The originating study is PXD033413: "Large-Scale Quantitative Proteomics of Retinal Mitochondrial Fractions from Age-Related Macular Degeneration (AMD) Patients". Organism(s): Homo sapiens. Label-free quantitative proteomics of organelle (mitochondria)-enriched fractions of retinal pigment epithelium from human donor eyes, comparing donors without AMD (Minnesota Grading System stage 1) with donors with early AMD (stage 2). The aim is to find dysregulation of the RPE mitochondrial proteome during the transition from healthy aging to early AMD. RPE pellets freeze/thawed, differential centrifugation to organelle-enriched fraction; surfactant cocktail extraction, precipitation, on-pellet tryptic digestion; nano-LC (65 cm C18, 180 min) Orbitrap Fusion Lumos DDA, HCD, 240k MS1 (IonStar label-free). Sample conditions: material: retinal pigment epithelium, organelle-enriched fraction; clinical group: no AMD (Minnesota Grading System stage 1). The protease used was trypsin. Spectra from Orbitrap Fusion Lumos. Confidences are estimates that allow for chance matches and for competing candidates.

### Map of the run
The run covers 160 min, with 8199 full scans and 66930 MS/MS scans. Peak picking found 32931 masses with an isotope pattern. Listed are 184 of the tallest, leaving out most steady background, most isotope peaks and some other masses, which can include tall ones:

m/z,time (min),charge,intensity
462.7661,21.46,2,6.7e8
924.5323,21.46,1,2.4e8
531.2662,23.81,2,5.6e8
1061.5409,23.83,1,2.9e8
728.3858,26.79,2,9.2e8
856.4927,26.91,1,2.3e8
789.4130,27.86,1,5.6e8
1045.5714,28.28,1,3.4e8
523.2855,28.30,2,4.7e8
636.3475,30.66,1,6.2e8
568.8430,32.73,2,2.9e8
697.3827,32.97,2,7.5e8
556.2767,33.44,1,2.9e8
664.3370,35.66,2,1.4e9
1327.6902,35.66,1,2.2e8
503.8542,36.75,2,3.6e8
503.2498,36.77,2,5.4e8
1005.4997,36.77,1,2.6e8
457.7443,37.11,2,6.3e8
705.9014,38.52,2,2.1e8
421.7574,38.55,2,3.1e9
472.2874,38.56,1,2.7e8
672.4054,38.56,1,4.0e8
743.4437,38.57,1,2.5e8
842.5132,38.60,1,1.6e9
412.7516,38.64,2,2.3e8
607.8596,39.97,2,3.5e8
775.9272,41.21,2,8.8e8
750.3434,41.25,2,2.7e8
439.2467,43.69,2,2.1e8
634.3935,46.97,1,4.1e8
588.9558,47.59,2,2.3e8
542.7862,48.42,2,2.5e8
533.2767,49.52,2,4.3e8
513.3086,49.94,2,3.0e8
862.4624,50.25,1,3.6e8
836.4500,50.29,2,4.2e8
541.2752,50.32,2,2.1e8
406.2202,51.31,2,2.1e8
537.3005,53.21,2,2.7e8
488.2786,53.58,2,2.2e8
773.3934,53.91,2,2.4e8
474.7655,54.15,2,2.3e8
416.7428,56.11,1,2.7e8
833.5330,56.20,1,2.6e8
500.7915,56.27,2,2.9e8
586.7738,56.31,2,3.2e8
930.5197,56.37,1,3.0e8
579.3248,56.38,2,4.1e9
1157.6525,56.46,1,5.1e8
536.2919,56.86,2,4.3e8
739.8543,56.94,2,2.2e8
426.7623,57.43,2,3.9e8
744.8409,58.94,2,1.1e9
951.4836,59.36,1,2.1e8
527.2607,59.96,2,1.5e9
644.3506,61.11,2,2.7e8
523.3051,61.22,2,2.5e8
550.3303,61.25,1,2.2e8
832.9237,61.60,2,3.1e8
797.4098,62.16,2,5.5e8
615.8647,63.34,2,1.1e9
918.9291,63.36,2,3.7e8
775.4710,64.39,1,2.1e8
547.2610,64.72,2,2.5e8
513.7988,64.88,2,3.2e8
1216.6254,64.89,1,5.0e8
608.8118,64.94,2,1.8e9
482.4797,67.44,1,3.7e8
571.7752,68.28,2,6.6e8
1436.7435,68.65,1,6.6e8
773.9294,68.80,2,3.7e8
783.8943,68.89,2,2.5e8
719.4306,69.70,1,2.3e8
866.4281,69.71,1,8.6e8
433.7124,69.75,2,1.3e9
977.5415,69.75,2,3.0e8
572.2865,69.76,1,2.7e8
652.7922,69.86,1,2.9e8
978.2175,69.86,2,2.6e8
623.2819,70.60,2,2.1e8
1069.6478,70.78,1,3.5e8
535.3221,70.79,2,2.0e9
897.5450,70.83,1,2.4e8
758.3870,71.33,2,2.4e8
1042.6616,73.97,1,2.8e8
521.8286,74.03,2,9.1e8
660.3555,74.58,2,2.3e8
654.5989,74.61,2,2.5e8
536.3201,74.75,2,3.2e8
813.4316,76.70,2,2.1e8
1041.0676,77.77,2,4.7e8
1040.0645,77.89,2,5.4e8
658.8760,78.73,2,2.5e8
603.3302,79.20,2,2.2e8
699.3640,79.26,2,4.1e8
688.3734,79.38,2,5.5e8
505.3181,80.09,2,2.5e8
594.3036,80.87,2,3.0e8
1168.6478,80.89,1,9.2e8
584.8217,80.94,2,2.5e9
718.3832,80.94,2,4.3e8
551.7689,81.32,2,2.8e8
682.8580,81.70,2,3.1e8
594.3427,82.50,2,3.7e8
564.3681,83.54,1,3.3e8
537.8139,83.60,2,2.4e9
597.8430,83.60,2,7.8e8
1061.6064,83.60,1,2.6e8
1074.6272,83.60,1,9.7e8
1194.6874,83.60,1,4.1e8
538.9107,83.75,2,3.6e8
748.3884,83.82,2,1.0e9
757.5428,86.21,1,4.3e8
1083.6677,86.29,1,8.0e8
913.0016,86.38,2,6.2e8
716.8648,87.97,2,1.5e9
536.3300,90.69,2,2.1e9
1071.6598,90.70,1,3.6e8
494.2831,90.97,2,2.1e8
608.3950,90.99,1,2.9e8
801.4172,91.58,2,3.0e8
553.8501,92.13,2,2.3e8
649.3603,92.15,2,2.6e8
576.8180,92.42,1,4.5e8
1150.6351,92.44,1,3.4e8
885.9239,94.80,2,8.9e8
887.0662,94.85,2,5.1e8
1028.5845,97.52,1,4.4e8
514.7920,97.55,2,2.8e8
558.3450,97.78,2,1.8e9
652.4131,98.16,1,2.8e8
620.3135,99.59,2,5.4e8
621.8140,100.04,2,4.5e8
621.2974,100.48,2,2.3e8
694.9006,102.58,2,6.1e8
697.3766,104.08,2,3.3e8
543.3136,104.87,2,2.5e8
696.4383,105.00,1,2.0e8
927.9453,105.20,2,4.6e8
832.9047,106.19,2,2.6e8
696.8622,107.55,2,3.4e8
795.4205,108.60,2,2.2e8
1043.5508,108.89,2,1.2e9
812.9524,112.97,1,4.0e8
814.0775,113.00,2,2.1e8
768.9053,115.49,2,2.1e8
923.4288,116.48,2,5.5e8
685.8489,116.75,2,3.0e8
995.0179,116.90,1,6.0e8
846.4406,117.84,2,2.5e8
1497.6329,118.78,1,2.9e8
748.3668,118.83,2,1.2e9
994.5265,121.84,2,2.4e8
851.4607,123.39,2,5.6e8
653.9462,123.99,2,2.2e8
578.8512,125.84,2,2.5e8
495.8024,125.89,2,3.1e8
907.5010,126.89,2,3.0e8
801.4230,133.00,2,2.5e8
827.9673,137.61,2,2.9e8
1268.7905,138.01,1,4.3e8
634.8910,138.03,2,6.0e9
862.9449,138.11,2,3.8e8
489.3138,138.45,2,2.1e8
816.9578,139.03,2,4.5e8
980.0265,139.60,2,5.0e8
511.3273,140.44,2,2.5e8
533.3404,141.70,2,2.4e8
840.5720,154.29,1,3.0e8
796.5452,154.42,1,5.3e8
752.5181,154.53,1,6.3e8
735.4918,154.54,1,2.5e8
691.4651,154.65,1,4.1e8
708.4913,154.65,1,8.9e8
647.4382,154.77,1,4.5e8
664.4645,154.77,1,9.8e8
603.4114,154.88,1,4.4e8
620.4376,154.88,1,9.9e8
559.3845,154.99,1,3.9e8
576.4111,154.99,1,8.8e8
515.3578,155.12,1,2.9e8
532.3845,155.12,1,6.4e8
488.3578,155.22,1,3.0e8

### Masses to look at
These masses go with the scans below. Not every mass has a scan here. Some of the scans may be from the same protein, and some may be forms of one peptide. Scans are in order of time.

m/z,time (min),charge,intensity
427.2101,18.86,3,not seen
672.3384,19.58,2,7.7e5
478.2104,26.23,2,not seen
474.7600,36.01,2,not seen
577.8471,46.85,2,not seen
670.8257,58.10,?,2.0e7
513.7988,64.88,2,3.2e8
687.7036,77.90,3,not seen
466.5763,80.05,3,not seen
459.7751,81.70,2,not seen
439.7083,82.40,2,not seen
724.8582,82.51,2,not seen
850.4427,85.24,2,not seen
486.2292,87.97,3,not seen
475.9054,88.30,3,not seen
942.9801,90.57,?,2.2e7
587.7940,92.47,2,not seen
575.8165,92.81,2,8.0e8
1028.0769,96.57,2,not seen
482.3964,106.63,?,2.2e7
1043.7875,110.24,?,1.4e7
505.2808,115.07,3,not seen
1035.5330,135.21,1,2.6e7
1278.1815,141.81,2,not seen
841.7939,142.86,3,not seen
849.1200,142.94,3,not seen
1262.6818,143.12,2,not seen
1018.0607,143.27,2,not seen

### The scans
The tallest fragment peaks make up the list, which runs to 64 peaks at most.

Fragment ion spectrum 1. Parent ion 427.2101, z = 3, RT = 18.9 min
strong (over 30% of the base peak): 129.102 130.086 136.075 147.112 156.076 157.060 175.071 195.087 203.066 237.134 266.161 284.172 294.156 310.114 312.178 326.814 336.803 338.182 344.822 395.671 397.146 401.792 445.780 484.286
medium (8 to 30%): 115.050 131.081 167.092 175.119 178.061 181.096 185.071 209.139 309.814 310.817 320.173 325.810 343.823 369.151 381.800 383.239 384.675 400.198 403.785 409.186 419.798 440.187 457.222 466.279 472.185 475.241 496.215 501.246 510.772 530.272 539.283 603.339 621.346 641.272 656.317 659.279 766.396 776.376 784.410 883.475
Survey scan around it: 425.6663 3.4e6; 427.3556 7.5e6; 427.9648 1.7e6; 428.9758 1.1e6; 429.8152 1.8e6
Fragment assignments: y1-H2O at 129.102, y1-NH3 at 130.086, imm Y at 136.075, y1 at 147.112, a2 at 175.071, b2 at 203.066, y2-H2O at 266.161, y2 at 284.172, internal GHV at 294.156, internal DGH at 310.114, internal HTV-H2O at 320.173, internal HTV at 338.182, a4 at 369.151, y3 at 383.239, b4 at 397.146, internal HVY at 400.198, b8-H2O 2+ at 440.187, internal GHVY at 457.222, y4-H2O at 466.279, internal HTVH at 475.241, y4 at 484.286, b5 at 496.215, internal VYHT at 501.246, y8 2+ at 510.772, y9-H2O 2+ at 530.272, y9 2+ at 539.283, y5-H2O at 603.339, y5 at 621.346, b6-H2O at 641.272, b6 at 659.279, y6-H2O at 766.396, y6 at 784.410, y7 at 883.475
Ranked matches:
1) SDGHVYHTVHK	firm
From: Sodium-dependent phosphate transporter 2 (SLC20A2, Q08357)

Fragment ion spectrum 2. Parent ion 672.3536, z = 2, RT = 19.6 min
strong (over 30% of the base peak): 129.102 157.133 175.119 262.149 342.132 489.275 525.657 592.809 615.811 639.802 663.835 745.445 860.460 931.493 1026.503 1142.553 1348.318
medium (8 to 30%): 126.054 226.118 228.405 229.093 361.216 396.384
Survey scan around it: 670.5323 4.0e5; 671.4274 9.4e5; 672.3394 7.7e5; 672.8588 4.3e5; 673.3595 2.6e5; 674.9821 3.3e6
Fragment assignments: a2 at 157.133, y1 at 175.119, internal NN at 229.093, y2 at 262.149, y3 at 361.216, y4 at 489.275, y11 2+ at 615.811, precursor-NH3 2+ at 663.835, y7 at 860.460, y8 at 931.493, y10-NH3 at 1142.553
Ranked matches:
1) LANNADKQQVSR	firm
From: Transmembrane and coiled-coil domains protein 2 (TMCC2, O75069)

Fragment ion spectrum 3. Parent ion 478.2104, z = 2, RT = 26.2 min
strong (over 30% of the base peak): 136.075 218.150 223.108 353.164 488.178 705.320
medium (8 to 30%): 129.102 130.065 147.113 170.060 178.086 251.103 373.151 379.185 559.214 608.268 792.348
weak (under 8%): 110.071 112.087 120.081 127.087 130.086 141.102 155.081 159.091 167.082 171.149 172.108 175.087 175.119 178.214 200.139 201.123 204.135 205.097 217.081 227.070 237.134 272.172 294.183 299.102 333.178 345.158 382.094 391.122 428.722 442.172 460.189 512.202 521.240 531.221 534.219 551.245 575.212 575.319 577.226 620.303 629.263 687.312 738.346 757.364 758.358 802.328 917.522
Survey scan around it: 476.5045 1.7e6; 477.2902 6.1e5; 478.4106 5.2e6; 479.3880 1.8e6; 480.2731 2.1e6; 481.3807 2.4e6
Fragment assignments: internal PG-CO at 127.087, y1-H2O at 129.102, y1-NH3 at 130.086, imm Y at 136.075, y1 at 147.113, internal PG at 155.081, imm W at 159.091, y2-H2O at 200.139, y2-NH3 at 201.123, y2 at 218.150, a2 at 223.108, b2 at 251.103, y3 at 333.178, y6 2+ at 353.164, internal PGW(diox) at 373.151, internal GW(diox)D at 391.122, internal PGW(diox)D at 488.178, y4-NH3 at 534.219, y4 at 551.245, internal PGW(diox)DA at 559.214, y5 at 608.268, y6-H2O at 687.312, y6 at 705.320, y7 at 792.348
Ranked matches:
1) YSPGW(diox)DAK	good
From: Retinol dehydrogenase 5 (RDH5, Q92781)

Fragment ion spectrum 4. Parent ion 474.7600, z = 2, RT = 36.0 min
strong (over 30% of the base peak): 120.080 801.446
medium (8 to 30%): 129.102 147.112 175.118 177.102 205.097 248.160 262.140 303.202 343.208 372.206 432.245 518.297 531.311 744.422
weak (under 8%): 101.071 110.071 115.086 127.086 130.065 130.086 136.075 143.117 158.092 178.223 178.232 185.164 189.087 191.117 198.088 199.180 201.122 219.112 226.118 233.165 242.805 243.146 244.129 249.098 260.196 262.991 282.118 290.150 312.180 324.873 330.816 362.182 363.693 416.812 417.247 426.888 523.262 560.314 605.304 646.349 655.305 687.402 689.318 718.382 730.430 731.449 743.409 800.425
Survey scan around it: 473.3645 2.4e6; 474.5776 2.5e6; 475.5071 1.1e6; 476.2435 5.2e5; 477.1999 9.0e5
Fragment assignments: imm F at 120.080, y1-H2O at 129.102, y1-NH3 at 130.086, y1 at 147.112, a2 at 177.102, b2 at 205.097, y3 at 303.202, y4 at 432.245, y5 at 531.311, y7 at 687.402, y8 at 744.422, y9 at 801.446
Ranked matches:
1) FGGGVVEGVK	firm
From: Transmembrane and coiled-coil domains protein 2 (TMCC2, O75069)

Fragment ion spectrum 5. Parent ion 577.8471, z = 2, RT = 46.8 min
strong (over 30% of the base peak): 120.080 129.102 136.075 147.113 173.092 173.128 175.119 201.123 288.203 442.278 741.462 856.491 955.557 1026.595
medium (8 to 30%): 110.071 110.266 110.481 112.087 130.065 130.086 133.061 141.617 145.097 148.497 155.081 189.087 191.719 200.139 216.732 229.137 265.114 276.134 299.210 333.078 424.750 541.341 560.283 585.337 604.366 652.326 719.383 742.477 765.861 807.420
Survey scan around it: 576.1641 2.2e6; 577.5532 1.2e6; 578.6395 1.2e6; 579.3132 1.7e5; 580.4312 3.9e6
Fragment assignments: imm R-NH3 at 112.087, y1 at 175.119, b2 at 200.139, b3 at 299.210, y4 at 442.278, y5 at 541.341, y7 at 741.462, y8 at 856.491, y9 at 955.557, y10 at 1026.595
Ranked matches:
1) KAVDSLVPIGR	firm
From: ATP synthase F(1) complex subunit alpha, mitochondrial (ATP5F1A, P25705)

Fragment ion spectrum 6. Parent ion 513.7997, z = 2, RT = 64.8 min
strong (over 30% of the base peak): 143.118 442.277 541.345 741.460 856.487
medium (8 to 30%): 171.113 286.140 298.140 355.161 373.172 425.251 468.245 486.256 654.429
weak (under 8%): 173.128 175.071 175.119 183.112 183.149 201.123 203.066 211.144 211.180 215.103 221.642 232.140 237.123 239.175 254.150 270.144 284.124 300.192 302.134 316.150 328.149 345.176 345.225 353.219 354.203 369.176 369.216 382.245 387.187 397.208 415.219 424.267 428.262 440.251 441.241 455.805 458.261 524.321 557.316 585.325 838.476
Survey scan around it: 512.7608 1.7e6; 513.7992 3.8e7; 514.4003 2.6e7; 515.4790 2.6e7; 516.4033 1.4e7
Compared with scan 5, this peptide measures about 128.09 Da lighter. Recurring here: scan 5's y1, y4, y5, y7 and y8. Shifted by that mass: that scan's b3 to 171.113 (b2 here).
Fragment assignments: a2 at 143.118, b2 at 171.113, internal SL-CO at 173.128, internal DS-CO at 175.071, y1 at 175.119, internal SL-H2O at 183.112, internal PI-CO at 183.149, internal SL at 201.123, internal DS at 203.066, internal PI at 211.144, internal VD at 215.103, y2 at 232.140, internal VDS-H2O at 284.124, b3 at 286.140, internal DSL-H2O at 298.140, internal SLV at 300.192, internal VDS at 302.134, internal DSL at 316.150, a4 at 345.176, y3 at 345.225, b4-H2O at 355.161, b4 at 373.172, internal VDSL at 415.219, y4-H2O at 424.267, y4-NH3 at 425.251, y4 at 442.277, a5 at 458.261, b5-H2O at 468.245, b5 at 486.256, y5-NH3 at 524.321, y5 at 541.345, b6 at 585.325, y6 at 654.429, y7 at 741.460, y8-H2O at 838.476, y8 at 856.487
Ranked matches:
1) AVDSLVPIGR	firm
From: ATP synthase F(1) complex subunit alpha, mitochondrial (ATP5F1A, P25705)

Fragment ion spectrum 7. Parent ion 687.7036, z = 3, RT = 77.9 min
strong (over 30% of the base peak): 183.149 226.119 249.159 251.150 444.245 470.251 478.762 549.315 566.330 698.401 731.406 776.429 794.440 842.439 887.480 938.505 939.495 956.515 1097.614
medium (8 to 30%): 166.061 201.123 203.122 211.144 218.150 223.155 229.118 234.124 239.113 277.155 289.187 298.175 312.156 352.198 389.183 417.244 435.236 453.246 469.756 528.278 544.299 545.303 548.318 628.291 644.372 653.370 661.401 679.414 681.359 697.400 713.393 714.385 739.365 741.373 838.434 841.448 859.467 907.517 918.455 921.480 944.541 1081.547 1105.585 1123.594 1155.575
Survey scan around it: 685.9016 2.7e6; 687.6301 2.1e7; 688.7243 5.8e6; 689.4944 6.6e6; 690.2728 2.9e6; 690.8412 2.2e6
Fragment assignments: y2-NH3 at 201.123, y2 at 218.150, a2 at 223.155, internal PQ at 226.119, internal LD at 229.118, internal HT at 239.113, b2 at 251.150, y3 at 289.187, internal ITD(-h2o) at 312.156, b3 at 352.198, y4 at 417.244, b4-H2O at 435.236, b4 at 453.246, y9-H2O 2+ at 469.756, y9-NH3 2+ at 470.251, y9 2+ at 478.762, y5-NH3 at 528.278, b10-H2O 2+ at 544.299, y5 at 545.303, b5-H2O at 548.318, b5 at 566.330, y6 at 644.372, b6-H2O at 661.401, b6 at 679.414, y7-H2O at 713.393, y7-NH3 at 714.385, y7 at 731.406, b7-H2O at 776.429, b7 at 794.440, y8-H2O at 841.448, y8-NH3 at 842.439, y8 at 859.467, b8 at 907.517, y9-H2O at 938.505, y9-NH3 at 939.495, y9 at 956.515, b10 at 1105.585
Ranked matches:
1) LHTTLLDITD(-h2o)PQSVQQAAK	tentative
2) LHTTLLDIT(-h2o)DPQSVQQAAK	speculative
Too few site-determining ions to place the modification firmly.
From: Retinol dehydrogenase 5 (RDH5, Q92781)

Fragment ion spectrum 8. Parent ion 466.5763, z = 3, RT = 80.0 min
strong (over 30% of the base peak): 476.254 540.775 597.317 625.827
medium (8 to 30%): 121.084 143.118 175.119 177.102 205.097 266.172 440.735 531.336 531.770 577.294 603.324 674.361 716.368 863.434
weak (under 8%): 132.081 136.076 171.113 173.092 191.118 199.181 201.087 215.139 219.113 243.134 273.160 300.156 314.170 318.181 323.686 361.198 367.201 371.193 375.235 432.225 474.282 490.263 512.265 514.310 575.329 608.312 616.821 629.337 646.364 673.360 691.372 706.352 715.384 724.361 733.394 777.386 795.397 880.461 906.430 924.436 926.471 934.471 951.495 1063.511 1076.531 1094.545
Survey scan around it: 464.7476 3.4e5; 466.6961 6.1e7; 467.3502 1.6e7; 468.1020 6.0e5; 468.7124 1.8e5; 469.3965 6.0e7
Fragment assignments: internal GL-CO at 143.118, internal GL at 171.113, internal EA-CO at 173.092, y1 at 175.119, a2 at 177.102, internal AF-CO at 191.118, internal EA at 201.087, b2 at 205.097, internal LE-CO at 215.139, internal AF at 219.113, internal LE at 243.134, y4 2+ at 266.172, internal GLE at 300.156, internal LEA at 314.170, b3 at 318.181, y5 2+ at 323.686, y6 2+ at 367.201, internal GLEA at 371.193, y7-NH3 2+ at 432.225, y7 2+ at 440.735, y8 2+ at 476.254, y4-NH3 at 514.310, y4 at 531.336, y9-H2O 2+ at 531.770, y9 2+ at 540.775, y10 2+ at 597.317, y11-H2O 2+ at 616.821, y11 2+ at 625.827, y5-NH3 at 629.337, y5 at 646.364, y6-H2O at 715.384, y6-NH3 at 716.368, y6 at 733.394, y7-NH3 at 863.434, y7 at 880.461, y8-NH3 at 934.471, y8 at 951.495, y9-NH3 at 1063.511
Ranked matches:
1) FGLEAFSDSLRR	firm
From: Retinol dehydrogenase 5 (RDH5, Q92781)

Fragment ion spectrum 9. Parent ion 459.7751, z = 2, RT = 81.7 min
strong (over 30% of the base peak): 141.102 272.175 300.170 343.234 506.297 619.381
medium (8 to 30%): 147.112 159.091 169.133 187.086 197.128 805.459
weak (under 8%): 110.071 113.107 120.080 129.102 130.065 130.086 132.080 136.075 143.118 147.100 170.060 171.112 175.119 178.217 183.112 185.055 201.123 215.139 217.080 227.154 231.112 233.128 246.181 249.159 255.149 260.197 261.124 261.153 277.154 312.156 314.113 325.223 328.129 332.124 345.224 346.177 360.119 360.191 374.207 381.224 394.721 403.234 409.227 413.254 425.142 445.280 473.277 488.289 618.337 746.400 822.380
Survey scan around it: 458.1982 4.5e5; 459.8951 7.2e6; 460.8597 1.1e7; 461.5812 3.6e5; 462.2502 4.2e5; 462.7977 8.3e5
Fragment assignments: y1-H2O at 129.102, y1-NH3 at 130.086, imm Y at 136.075, y1 at 147.112, imm W at 159.091, internal PV-CO at 169.133, internal PV at 197.128, internal YP-CO at 233.128, y2 at 246.181, internal IY-CO at 249.159, internal YP at 261.124, a2 at 272.175, internal IY at 277.154, b2 at 300.170, y3-H2O at 325.223, y3 at 343.234, internal YPV at 360.191, internal IYP at 374.207, y6-NH3 2+ at 394.721, y6 2+ at 403.234, b3 at 413.254, internal IYPV at 473.277, y4-H2O at 488.289, y4 at 506.297, y5 at 619.381, y6 at 805.459
Ranked matches:
1) LWIYPVK	firm
From: Mitochondrial amidoxime reducing component 2 (MTARC2, Q969Z3) (or a close relative)

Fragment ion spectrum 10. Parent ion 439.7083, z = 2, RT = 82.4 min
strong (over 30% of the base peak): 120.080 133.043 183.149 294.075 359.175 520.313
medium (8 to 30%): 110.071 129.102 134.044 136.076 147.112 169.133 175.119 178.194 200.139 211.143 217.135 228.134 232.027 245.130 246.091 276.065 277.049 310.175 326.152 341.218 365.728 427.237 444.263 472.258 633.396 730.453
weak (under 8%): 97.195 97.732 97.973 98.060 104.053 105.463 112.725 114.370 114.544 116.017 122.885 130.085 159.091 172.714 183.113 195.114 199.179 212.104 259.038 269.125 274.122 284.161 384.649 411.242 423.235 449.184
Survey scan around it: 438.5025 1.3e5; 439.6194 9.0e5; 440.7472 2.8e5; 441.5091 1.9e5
Fragment assignments: imm M at 104.053, imm C(cam) at 133.043, y1 at 134.044, a2 at 217.135, b2 at 245.130, y2-H2O at 276.065, y2 at 294.075, internal NLI at 341.218, b3 at 359.175, a4 at 444.263, b4 at 472.258
Ranked matches:
1) IMNLIC(cam)D	good
From: Retinol dehydrogenase 5 (RDH5, Q92781)

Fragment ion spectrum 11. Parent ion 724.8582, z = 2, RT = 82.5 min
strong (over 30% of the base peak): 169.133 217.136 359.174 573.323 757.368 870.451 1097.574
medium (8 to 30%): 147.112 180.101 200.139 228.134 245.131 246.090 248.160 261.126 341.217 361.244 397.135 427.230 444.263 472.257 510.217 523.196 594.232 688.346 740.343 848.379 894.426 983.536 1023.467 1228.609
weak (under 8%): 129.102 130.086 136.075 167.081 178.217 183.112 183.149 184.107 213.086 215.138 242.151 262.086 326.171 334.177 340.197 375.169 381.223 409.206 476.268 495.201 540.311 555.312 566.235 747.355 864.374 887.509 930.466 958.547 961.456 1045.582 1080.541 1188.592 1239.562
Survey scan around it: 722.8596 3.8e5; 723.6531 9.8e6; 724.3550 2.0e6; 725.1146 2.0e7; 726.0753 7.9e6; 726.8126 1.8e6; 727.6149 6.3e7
Fragment assignments: y1-H2O at 129.102, y1-NH3 at 130.086, y1 at 147.112, y2 at 248.160, b2 at 261.126, internal PDL at 326.171, internal NLI at 341.217, y3 at 361.244, b3 at 375.169, y4 at 476.268, y5-H2O at 555.312, y5 at 573.323, y6 at 688.346, y7 at 848.379, y8 at 961.456, y10 at 1188.592
Ranked matches:
1) IM(ox)NLIC(cam)DPDLTK	firm
From: Retinol dehydrogenase 5 (RDH5, Q92781)

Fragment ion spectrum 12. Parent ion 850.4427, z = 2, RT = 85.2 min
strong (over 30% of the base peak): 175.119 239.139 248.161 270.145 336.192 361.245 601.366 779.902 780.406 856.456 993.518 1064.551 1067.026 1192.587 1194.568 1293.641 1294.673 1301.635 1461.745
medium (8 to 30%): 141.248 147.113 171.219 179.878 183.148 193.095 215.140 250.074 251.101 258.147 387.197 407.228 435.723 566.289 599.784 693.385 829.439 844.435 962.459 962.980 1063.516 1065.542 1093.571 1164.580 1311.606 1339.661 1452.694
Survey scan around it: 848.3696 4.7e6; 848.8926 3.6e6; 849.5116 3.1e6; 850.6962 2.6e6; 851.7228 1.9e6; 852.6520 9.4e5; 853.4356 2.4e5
Fragment assignments: y1 at 147.113, internal LT at 215.140, b2 at 239.139, y2 at 248.161, internal PAT at 270.145, b3 at 336.192, y3 at 361.245, b4 at 407.228, internal PPATQA at 566.289, y7 at 693.385, y15 2+ at 779.902, y15 2+ isotope at 780.406, b8 at 844.435, y8 at 856.456, y9 at 993.518, y10 at 1064.551, a12 at 1164.580, b12 at 1192.587, y12 at 1293.641, b13 at 1339.661, y14 at 1461.745
Ranked matches:
1) (fo)-LPPATQAHYGGAFLTK	good
From: Retinol dehydrogenase 5 (RDH5, Q92781)

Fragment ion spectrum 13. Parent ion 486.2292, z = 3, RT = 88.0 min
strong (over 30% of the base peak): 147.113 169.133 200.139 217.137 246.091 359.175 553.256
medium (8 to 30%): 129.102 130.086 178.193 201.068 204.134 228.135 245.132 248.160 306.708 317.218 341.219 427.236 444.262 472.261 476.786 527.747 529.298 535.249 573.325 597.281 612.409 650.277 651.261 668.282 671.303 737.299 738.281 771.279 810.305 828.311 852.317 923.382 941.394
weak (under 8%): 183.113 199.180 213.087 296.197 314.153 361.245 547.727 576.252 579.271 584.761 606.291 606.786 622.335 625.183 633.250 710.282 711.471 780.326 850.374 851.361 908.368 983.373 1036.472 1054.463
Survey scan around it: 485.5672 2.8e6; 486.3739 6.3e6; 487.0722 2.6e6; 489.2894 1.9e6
Compared with scan 11, this peptide measures about 7.96 Da heavier. Shared peaks include scan 11's y1, y2, y3 and y5.
Fragment assignments: y1-H2O at 129.102, y1-NH3 at 130.086, y1 at 147.113, a2 at 217.137, b2 at 245.132, y2 at 248.160, internal NLI at 341.219, b3 at 359.175, y3 at 361.245, a4 at 444.262, b4 at 472.261, y5 at 573.325, y10 2+ at 606.786
Ranked matches:
1) IMNLIC(cam)DPDLTK with an aluminium ion in place of three protons (+23.958 Da) (unlocalised)	good
From: Retinol dehydrogenase 5 (RDH5, Q92781)

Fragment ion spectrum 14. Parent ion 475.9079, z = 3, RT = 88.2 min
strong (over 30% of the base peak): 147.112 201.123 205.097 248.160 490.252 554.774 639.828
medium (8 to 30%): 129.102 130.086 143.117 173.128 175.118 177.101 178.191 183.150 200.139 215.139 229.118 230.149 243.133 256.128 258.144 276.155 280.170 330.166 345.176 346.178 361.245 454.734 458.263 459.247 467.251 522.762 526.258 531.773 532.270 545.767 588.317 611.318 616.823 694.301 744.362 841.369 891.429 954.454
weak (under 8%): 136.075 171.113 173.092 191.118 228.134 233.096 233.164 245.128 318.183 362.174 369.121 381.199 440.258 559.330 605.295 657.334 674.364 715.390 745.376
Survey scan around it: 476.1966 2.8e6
Compared with scan 8, the neutral mass is about 27.99 Da heavier. The peaks in common include that scan's b2, b3 and y1. Moved by the same mass, divided by the ion's charge: that scan's y4 to 559.330, y4 2+ to 280.170, y5 to 674.364, y6 2+ to 381.199, y7 2+ to 454.734.
Fragment assignments: y1 at 175.118, a2 at 177.101, b2 at 205.097, y4 2+ at 280.170, b3 at 318.183, y6 2+ at 381.199, y7 2+ at 454.734, y8 2+ at 490.252, y9-H2O 2+ at 545.767, y9 2+ at 554.774, y4 at 559.330, y10 2+ at 611.318, y11 2+ at 639.828, y5-NH3 at 657.334, y5 at 674.364, y6-NH3 at 744.362, y7-NH3 at 891.429
Ranked matches:
1) FGLEAFSDS(fo)LRR	good
From: Retinol dehydrogenase 5 (RDH5, Q92781)

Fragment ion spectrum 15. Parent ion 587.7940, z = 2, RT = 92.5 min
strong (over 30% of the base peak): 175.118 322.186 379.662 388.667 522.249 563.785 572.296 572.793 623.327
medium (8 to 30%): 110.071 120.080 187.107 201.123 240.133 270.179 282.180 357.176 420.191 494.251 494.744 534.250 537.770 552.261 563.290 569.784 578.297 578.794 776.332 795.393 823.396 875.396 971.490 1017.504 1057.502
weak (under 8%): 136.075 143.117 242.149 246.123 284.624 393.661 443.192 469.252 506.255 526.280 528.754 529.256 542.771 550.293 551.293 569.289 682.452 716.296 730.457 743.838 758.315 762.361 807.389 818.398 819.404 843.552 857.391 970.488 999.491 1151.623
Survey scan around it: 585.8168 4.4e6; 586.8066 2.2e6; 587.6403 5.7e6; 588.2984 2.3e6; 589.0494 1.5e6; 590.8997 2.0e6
Fragment assignments: imm F at 120.080, y1 at 175.118, b2 at 187.107, internal SI at 201.123, b3-H2O at 282.180, y2 at 322.186, y6-H2O 2+ at 379.662, y6 2+ at 388.667, y3 at 469.252, y8 2+ at 494.744, y4 at 526.280, y9-H2O 2+ at 529.256, b5-H2O at 534.250, b5 at 552.261, precursor-H2O 2+ at 578.794, y5 at 623.327, y6-H2O at 758.315, y6 at 776.332, y7-H2O at 857.391, y7 at 875.396, y9-H2O at 1057.502
Ranked matches:
1) VSIVEPGFFR with an aluminium ion in place of three protons (+23.958 Da) (unlocalised)	good
From: Retinol dehydrogenase 5 (RDH5, Q92781)

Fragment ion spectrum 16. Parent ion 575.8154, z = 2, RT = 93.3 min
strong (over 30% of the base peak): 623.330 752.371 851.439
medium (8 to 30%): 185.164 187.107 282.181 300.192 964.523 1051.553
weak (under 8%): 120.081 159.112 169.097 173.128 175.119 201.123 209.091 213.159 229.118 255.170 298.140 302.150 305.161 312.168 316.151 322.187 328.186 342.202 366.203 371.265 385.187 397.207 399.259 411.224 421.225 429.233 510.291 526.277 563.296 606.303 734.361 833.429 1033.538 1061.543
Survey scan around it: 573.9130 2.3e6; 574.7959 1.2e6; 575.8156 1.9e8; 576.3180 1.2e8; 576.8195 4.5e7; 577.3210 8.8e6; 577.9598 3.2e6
Relative to scan 15, the neutral mass is about 23.96 Da lighter. Recurring here: scan 15's b2, y1, y2, y4 and y5. Moved by the same mass: that scan's y6 to 752.371, y7 to 851.439.
Fragment assignments: imm F at 120.081, a2 at 159.112, b2-H2O at 169.097, internal SI-CO at 173.128, y1 at 175.119, internal IV-CO at 185.164, b2 at 187.107, internal SI at 201.123, internal IV at 213.159, internal VE at 229.118, b3-H2O at 282.181, b3 at 300.192, internal PGF at 302.150, y2-NH3 at 305.161, y5 2+ at 312.168, y2 at 322.187, internal IVE at 342.202, a4 at 371.265, b4 at 399.259, internal SIVE at 429.233, b5-H2O at 510.291, y4 at 526.277, y5-NH3 at 606.303, y5 at 623.330, y6-H2O at 734.361, y6 at 752.371, y7-H2O at 833.429, y7 at 851.439, y8 at 964.523, y9-H2O at 1033.538, y9 at 1051.553
Ranked matches:
1) VSIVEPGFFR	firm
From: Retinol dehydrogenase 5 (RDH5, Q92781)

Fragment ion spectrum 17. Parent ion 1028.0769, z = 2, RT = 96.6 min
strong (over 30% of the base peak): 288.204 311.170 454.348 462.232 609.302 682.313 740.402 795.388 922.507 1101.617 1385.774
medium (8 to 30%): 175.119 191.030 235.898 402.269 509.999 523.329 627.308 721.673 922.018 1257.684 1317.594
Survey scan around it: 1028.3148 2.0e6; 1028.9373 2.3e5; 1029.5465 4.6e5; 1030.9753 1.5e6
Fragment assignments: y1 at 175.119, y2 at 288.204, internal PAAA at 311.170, b6 at 523.329, y17 2+ at 922.018, y9 at 1101.617, y11 at 1257.684, y12 at 1385.774
Ranked matches:
1) VIPAAAFQGVPHLTHLDLR	good
From: Chondroadherin-like protein (CHADL, Q6NUI6)

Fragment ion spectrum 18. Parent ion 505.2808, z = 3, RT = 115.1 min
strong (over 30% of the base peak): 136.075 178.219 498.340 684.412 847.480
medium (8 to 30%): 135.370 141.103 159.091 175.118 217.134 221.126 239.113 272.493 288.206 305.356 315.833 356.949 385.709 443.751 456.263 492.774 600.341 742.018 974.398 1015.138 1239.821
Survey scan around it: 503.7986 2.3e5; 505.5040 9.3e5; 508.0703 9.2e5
Fragment assignments: imm Y at 136.075, imm W at 159.091, y1 at 175.118, a2 at 217.134, internal TH at 239.113, y2 at 288.206, y7 2+ at 492.774, y4 at 498.340, y5 at 684.412, y6 at 847.480
Ranked matches:
1) FPALTHYWPLIR	firm
From: Mineralization regulator ANKH (ANKH, Q9HCJ1)

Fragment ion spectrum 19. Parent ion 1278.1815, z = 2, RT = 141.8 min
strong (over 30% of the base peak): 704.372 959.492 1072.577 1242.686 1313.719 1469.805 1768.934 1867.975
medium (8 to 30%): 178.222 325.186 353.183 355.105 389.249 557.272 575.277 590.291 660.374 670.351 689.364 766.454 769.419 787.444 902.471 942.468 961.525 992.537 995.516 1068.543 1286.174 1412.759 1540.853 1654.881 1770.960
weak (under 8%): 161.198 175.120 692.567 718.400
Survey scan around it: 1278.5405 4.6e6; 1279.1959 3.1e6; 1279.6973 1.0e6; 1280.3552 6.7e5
Fragment assignments: y1 at 175.120, b4-H2O at 353.183, y3 at 389.249, b6-H2O at 557.272, b6 at 575.277, y4-NH3 at 590.291, b7-H2O at 670.351, y5 at 704.372, b8-H2O at 769.419, b8 at 787.444, y7 at 902.471, y8-NH3 at 942.468, y8 at 959.492, b11-H2O at 1068.543, y9 at 1072.577, y11 at 1242.686, y12 at 1313.719, y14 at 1469.805, y15 at 1540.853, y16 at 1654.881, y17 at 1768.934, y18 at 1867.975
Ranked matches:
1) EAGLFGLVNNAGVAGIIGPTPW(diox)LTR	good
From: Retinol dehydrogenase 5 (RDH5, Q92781)

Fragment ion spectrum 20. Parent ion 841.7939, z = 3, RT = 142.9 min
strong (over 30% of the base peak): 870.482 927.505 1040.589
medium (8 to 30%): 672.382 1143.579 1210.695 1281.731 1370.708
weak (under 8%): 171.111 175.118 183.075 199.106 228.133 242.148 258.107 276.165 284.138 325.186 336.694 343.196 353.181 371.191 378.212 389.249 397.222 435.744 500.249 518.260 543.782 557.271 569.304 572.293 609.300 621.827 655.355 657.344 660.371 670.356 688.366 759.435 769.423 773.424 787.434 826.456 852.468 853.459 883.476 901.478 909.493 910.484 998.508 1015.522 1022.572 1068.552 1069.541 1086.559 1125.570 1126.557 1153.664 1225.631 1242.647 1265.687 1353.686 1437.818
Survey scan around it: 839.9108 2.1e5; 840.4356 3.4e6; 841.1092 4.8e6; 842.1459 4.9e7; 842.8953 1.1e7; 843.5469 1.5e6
Relative to scan 19, this peptide measures about 31.99 Da lighter. Recurring here: that scan's b8, y1 and y3. Shifted by that mass: that scan's y5 to 672.382, y7 to 870.482, y8 to 927.505, y9 to 1040.589, y11 to 1210.695.
Fragment assignments: internal GL at 171.111, y1 at 175.118, b2-H2O at 183.075, internal PT at 199.106, internal AGV at 228.133, internal AGL at 242.148, b3 at 258.107, y2 at 276.165, internal PW at 284.138, y5 2+ at 336.694, a4 at 343.196, b4-H2O at 353.181, b4 at 371.191, y6-H2O 2+ at 378.212, y3 at 389.249, internal PWL at 397.222, y7 2+ at 435.744, b5-H2O at 500.249, b5 at 518.260, b6-H2O at 557.271, y5-NH3 at 655.355, a7 at 660.371, b7-H2O at 670.356, y5 at 672.382, b7 at 688.366, a8 at 759.435, b8-H2O at 769.423, y6 at 773.424, b8 at 787.434, y7-H2O at 852.468, y7-NH3 at 853.459, y7 at 870.482, b9-H2O at 883.476, b9 at 901.478, y8-H2O at 909.493, y8-NH3 at 910.484, y8 at 927.505, b10 at 1015.522, y9-H2O at 1022.572, y9 at 1040.589, b11-H2O at 1068.552, b11-NH3 at 1069.541, b11 at 1086.559, b12-H2O at 1125.570, b12-NH3 at 1126.557, b12 at 1143.579, y10 at 1153.664, y11 at 1210.695, b13-NH3 at 1225.631, b13 at 1242.647, y12 at 1281.731, b15-NH3 at 1353.686, b15 at 1370.708, y14 at 1437.818
Ranked matches:
1) EAGLFGLVNNAGVAGIIGPTPWLTR	firm
From: Retinol dehydrogenase 5 (RDH5, Q92781)

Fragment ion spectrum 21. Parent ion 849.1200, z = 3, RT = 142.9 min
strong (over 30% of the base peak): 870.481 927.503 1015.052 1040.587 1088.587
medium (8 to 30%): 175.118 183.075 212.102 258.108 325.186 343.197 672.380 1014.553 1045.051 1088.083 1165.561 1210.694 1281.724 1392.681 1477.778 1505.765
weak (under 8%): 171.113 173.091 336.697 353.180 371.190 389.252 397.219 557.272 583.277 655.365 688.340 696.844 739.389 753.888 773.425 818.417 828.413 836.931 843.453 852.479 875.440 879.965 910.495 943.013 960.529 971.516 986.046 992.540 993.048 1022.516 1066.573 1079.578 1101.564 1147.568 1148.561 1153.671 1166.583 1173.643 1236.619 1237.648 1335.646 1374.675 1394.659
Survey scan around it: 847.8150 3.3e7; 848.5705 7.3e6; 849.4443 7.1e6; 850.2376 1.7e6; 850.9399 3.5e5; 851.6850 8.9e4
Fragment assignments: -
Ranked matches: no reliable match

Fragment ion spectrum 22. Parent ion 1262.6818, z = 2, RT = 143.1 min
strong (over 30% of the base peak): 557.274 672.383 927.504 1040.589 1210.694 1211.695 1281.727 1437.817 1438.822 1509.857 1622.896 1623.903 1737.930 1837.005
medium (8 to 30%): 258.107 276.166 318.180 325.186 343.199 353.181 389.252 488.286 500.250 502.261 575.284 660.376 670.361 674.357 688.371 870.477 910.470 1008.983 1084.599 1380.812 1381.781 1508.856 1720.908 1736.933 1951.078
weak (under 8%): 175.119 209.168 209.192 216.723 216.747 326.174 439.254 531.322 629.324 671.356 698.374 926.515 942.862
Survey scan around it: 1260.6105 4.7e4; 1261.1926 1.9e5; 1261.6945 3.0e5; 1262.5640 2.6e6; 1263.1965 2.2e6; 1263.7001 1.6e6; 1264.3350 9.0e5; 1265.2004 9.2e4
Against scan 20, this peptide measures about 0.99 Da heavier. The peaks in common include scan 20's y3, y5, y7, y8, y9, y11, y12 and y14.
Fragment assignments: y1 at 175.119, b3 at 258.107, y2 at 276.166, internal GLF at 318.180, b4-H2O at 353.181, y3 at 389.252, b5-H2O at 500.250, b6-H2O at 557.274, b6 at 575.284, a7 at 660.376, b7-H2O at 670.361, y5 at 672.383, b7 at 688.371, y7 at 870.477, y8-NH3 at 910.470, y8 at 927.504, y9 at 1040.589, y11 at 1210.694, y11 isotope at 1211.695, y12 at 1281.727, y13 at 1380.812, y14 at 1437.817, y14 isotope at 1438.822, y15 at 1508.856, y15 isotope at 1509.857, y16 at 1622.896, y16 isotope at 1623.903, y17-NH3 at 1720.908, y17 at 1737.930, y18 at 1837.005
Ranked matches:
1) EAGLFGLVN(deam)NAGVAGIIGPTPWLTR	fair
2) EAGLFGLVNN(deam)AGVAGIIGPTPWLTR	speculative
Too few site-determining ions to place the modification firmly.
From: Retinol dehydrogenase 5 (RDH5, Q92781)

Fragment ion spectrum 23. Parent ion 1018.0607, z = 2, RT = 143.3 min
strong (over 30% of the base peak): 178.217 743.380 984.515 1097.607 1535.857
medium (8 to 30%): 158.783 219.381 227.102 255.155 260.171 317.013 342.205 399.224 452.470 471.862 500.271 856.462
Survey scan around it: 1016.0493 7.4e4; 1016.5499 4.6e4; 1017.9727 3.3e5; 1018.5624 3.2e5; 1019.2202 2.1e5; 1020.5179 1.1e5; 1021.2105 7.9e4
Fragment assignments: -
Ranked matches: unassigned

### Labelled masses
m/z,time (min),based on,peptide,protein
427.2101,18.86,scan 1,SDGHVYHTVHK,SLC20A2
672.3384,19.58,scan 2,LANNADKQQVSR,TMCC2
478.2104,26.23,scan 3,YSPGW(diox)DAK,RDH5
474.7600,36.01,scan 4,FGGGVVEGVK,TMCC2
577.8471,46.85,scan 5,KAVDSLVPIGR,ATP5F1A
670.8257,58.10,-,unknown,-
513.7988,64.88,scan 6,AVDSLVPIGR,ATP5F1A
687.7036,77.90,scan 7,LHTTLLDITD(-h2o)PQSVQQAAK (site uncertain),RDH5
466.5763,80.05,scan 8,FGLEAFSDSLRR,RDH5
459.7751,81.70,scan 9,LWIYPVK,MTARC2 (or a close relative)
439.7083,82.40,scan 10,IMNLIC(cam)D,RDH5
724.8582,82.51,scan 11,IM(ox)NLIC(cam)DPDLTK,RDH5
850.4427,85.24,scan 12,(fo)-LPPATQAHYGGAFLTK,RDH5
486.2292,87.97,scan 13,"IMNLIC(cam)DPDLTK, carrying an aluminium ion in place of three protons (+23.958 Da) at an undetermined site",RDH5
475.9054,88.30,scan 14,FGLEAFSDS(fo)LRR,RDH5
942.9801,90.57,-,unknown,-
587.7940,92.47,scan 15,VSIVEPGFFR with an aluminium ion in place of three protons (+23.958 Da) (unlocalised),RDH5
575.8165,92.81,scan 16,VSIVEPGFFR,RDH5
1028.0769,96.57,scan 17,VIPAAAFQGVPHLTHLDLR,CHADL
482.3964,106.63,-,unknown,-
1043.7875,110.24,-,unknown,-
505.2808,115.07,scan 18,FPALTHYWPLIR,ANKH
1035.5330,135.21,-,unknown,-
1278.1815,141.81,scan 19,EAGLFGLVNNAGVAGIIGPTPW(diox)LTR,RDH5
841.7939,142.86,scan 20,EAGLFGLVNNAGVAGIIGPTPWLTR,RDH5
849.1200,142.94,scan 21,unknown,-
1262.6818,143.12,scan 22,EAGLFGLVN(deam)NAGVAGIIGPTPWLTR (site uncertain),RDH5
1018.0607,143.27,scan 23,unknown,-

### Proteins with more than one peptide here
- Scans 2 and 4: 2 peptides of Transmembrane and coiled-coil domains protein 2 (TMCC2, O75069). These scans cover residues 320-331 and 398-407 of its 709 residues.
- Scans 3, 7, 8, 10, 11, 12, 13, 14, 15, 16, 19, 20 and 22: 8 peptides of Retinol dehydrogenase 5 (RDH5, Q92781). These scans cover residues 76-94, 102-126, 180-191, 200-209, 229-244, 252-263 and 281-288 of its 318 residues.
- Scans 5 and 6: 2 peptides of ATP synthase F(1) complex subunit alpha, mitochondrial (ATP5F1A, P25705). These scans cover residues 194-204 of its 553 residues.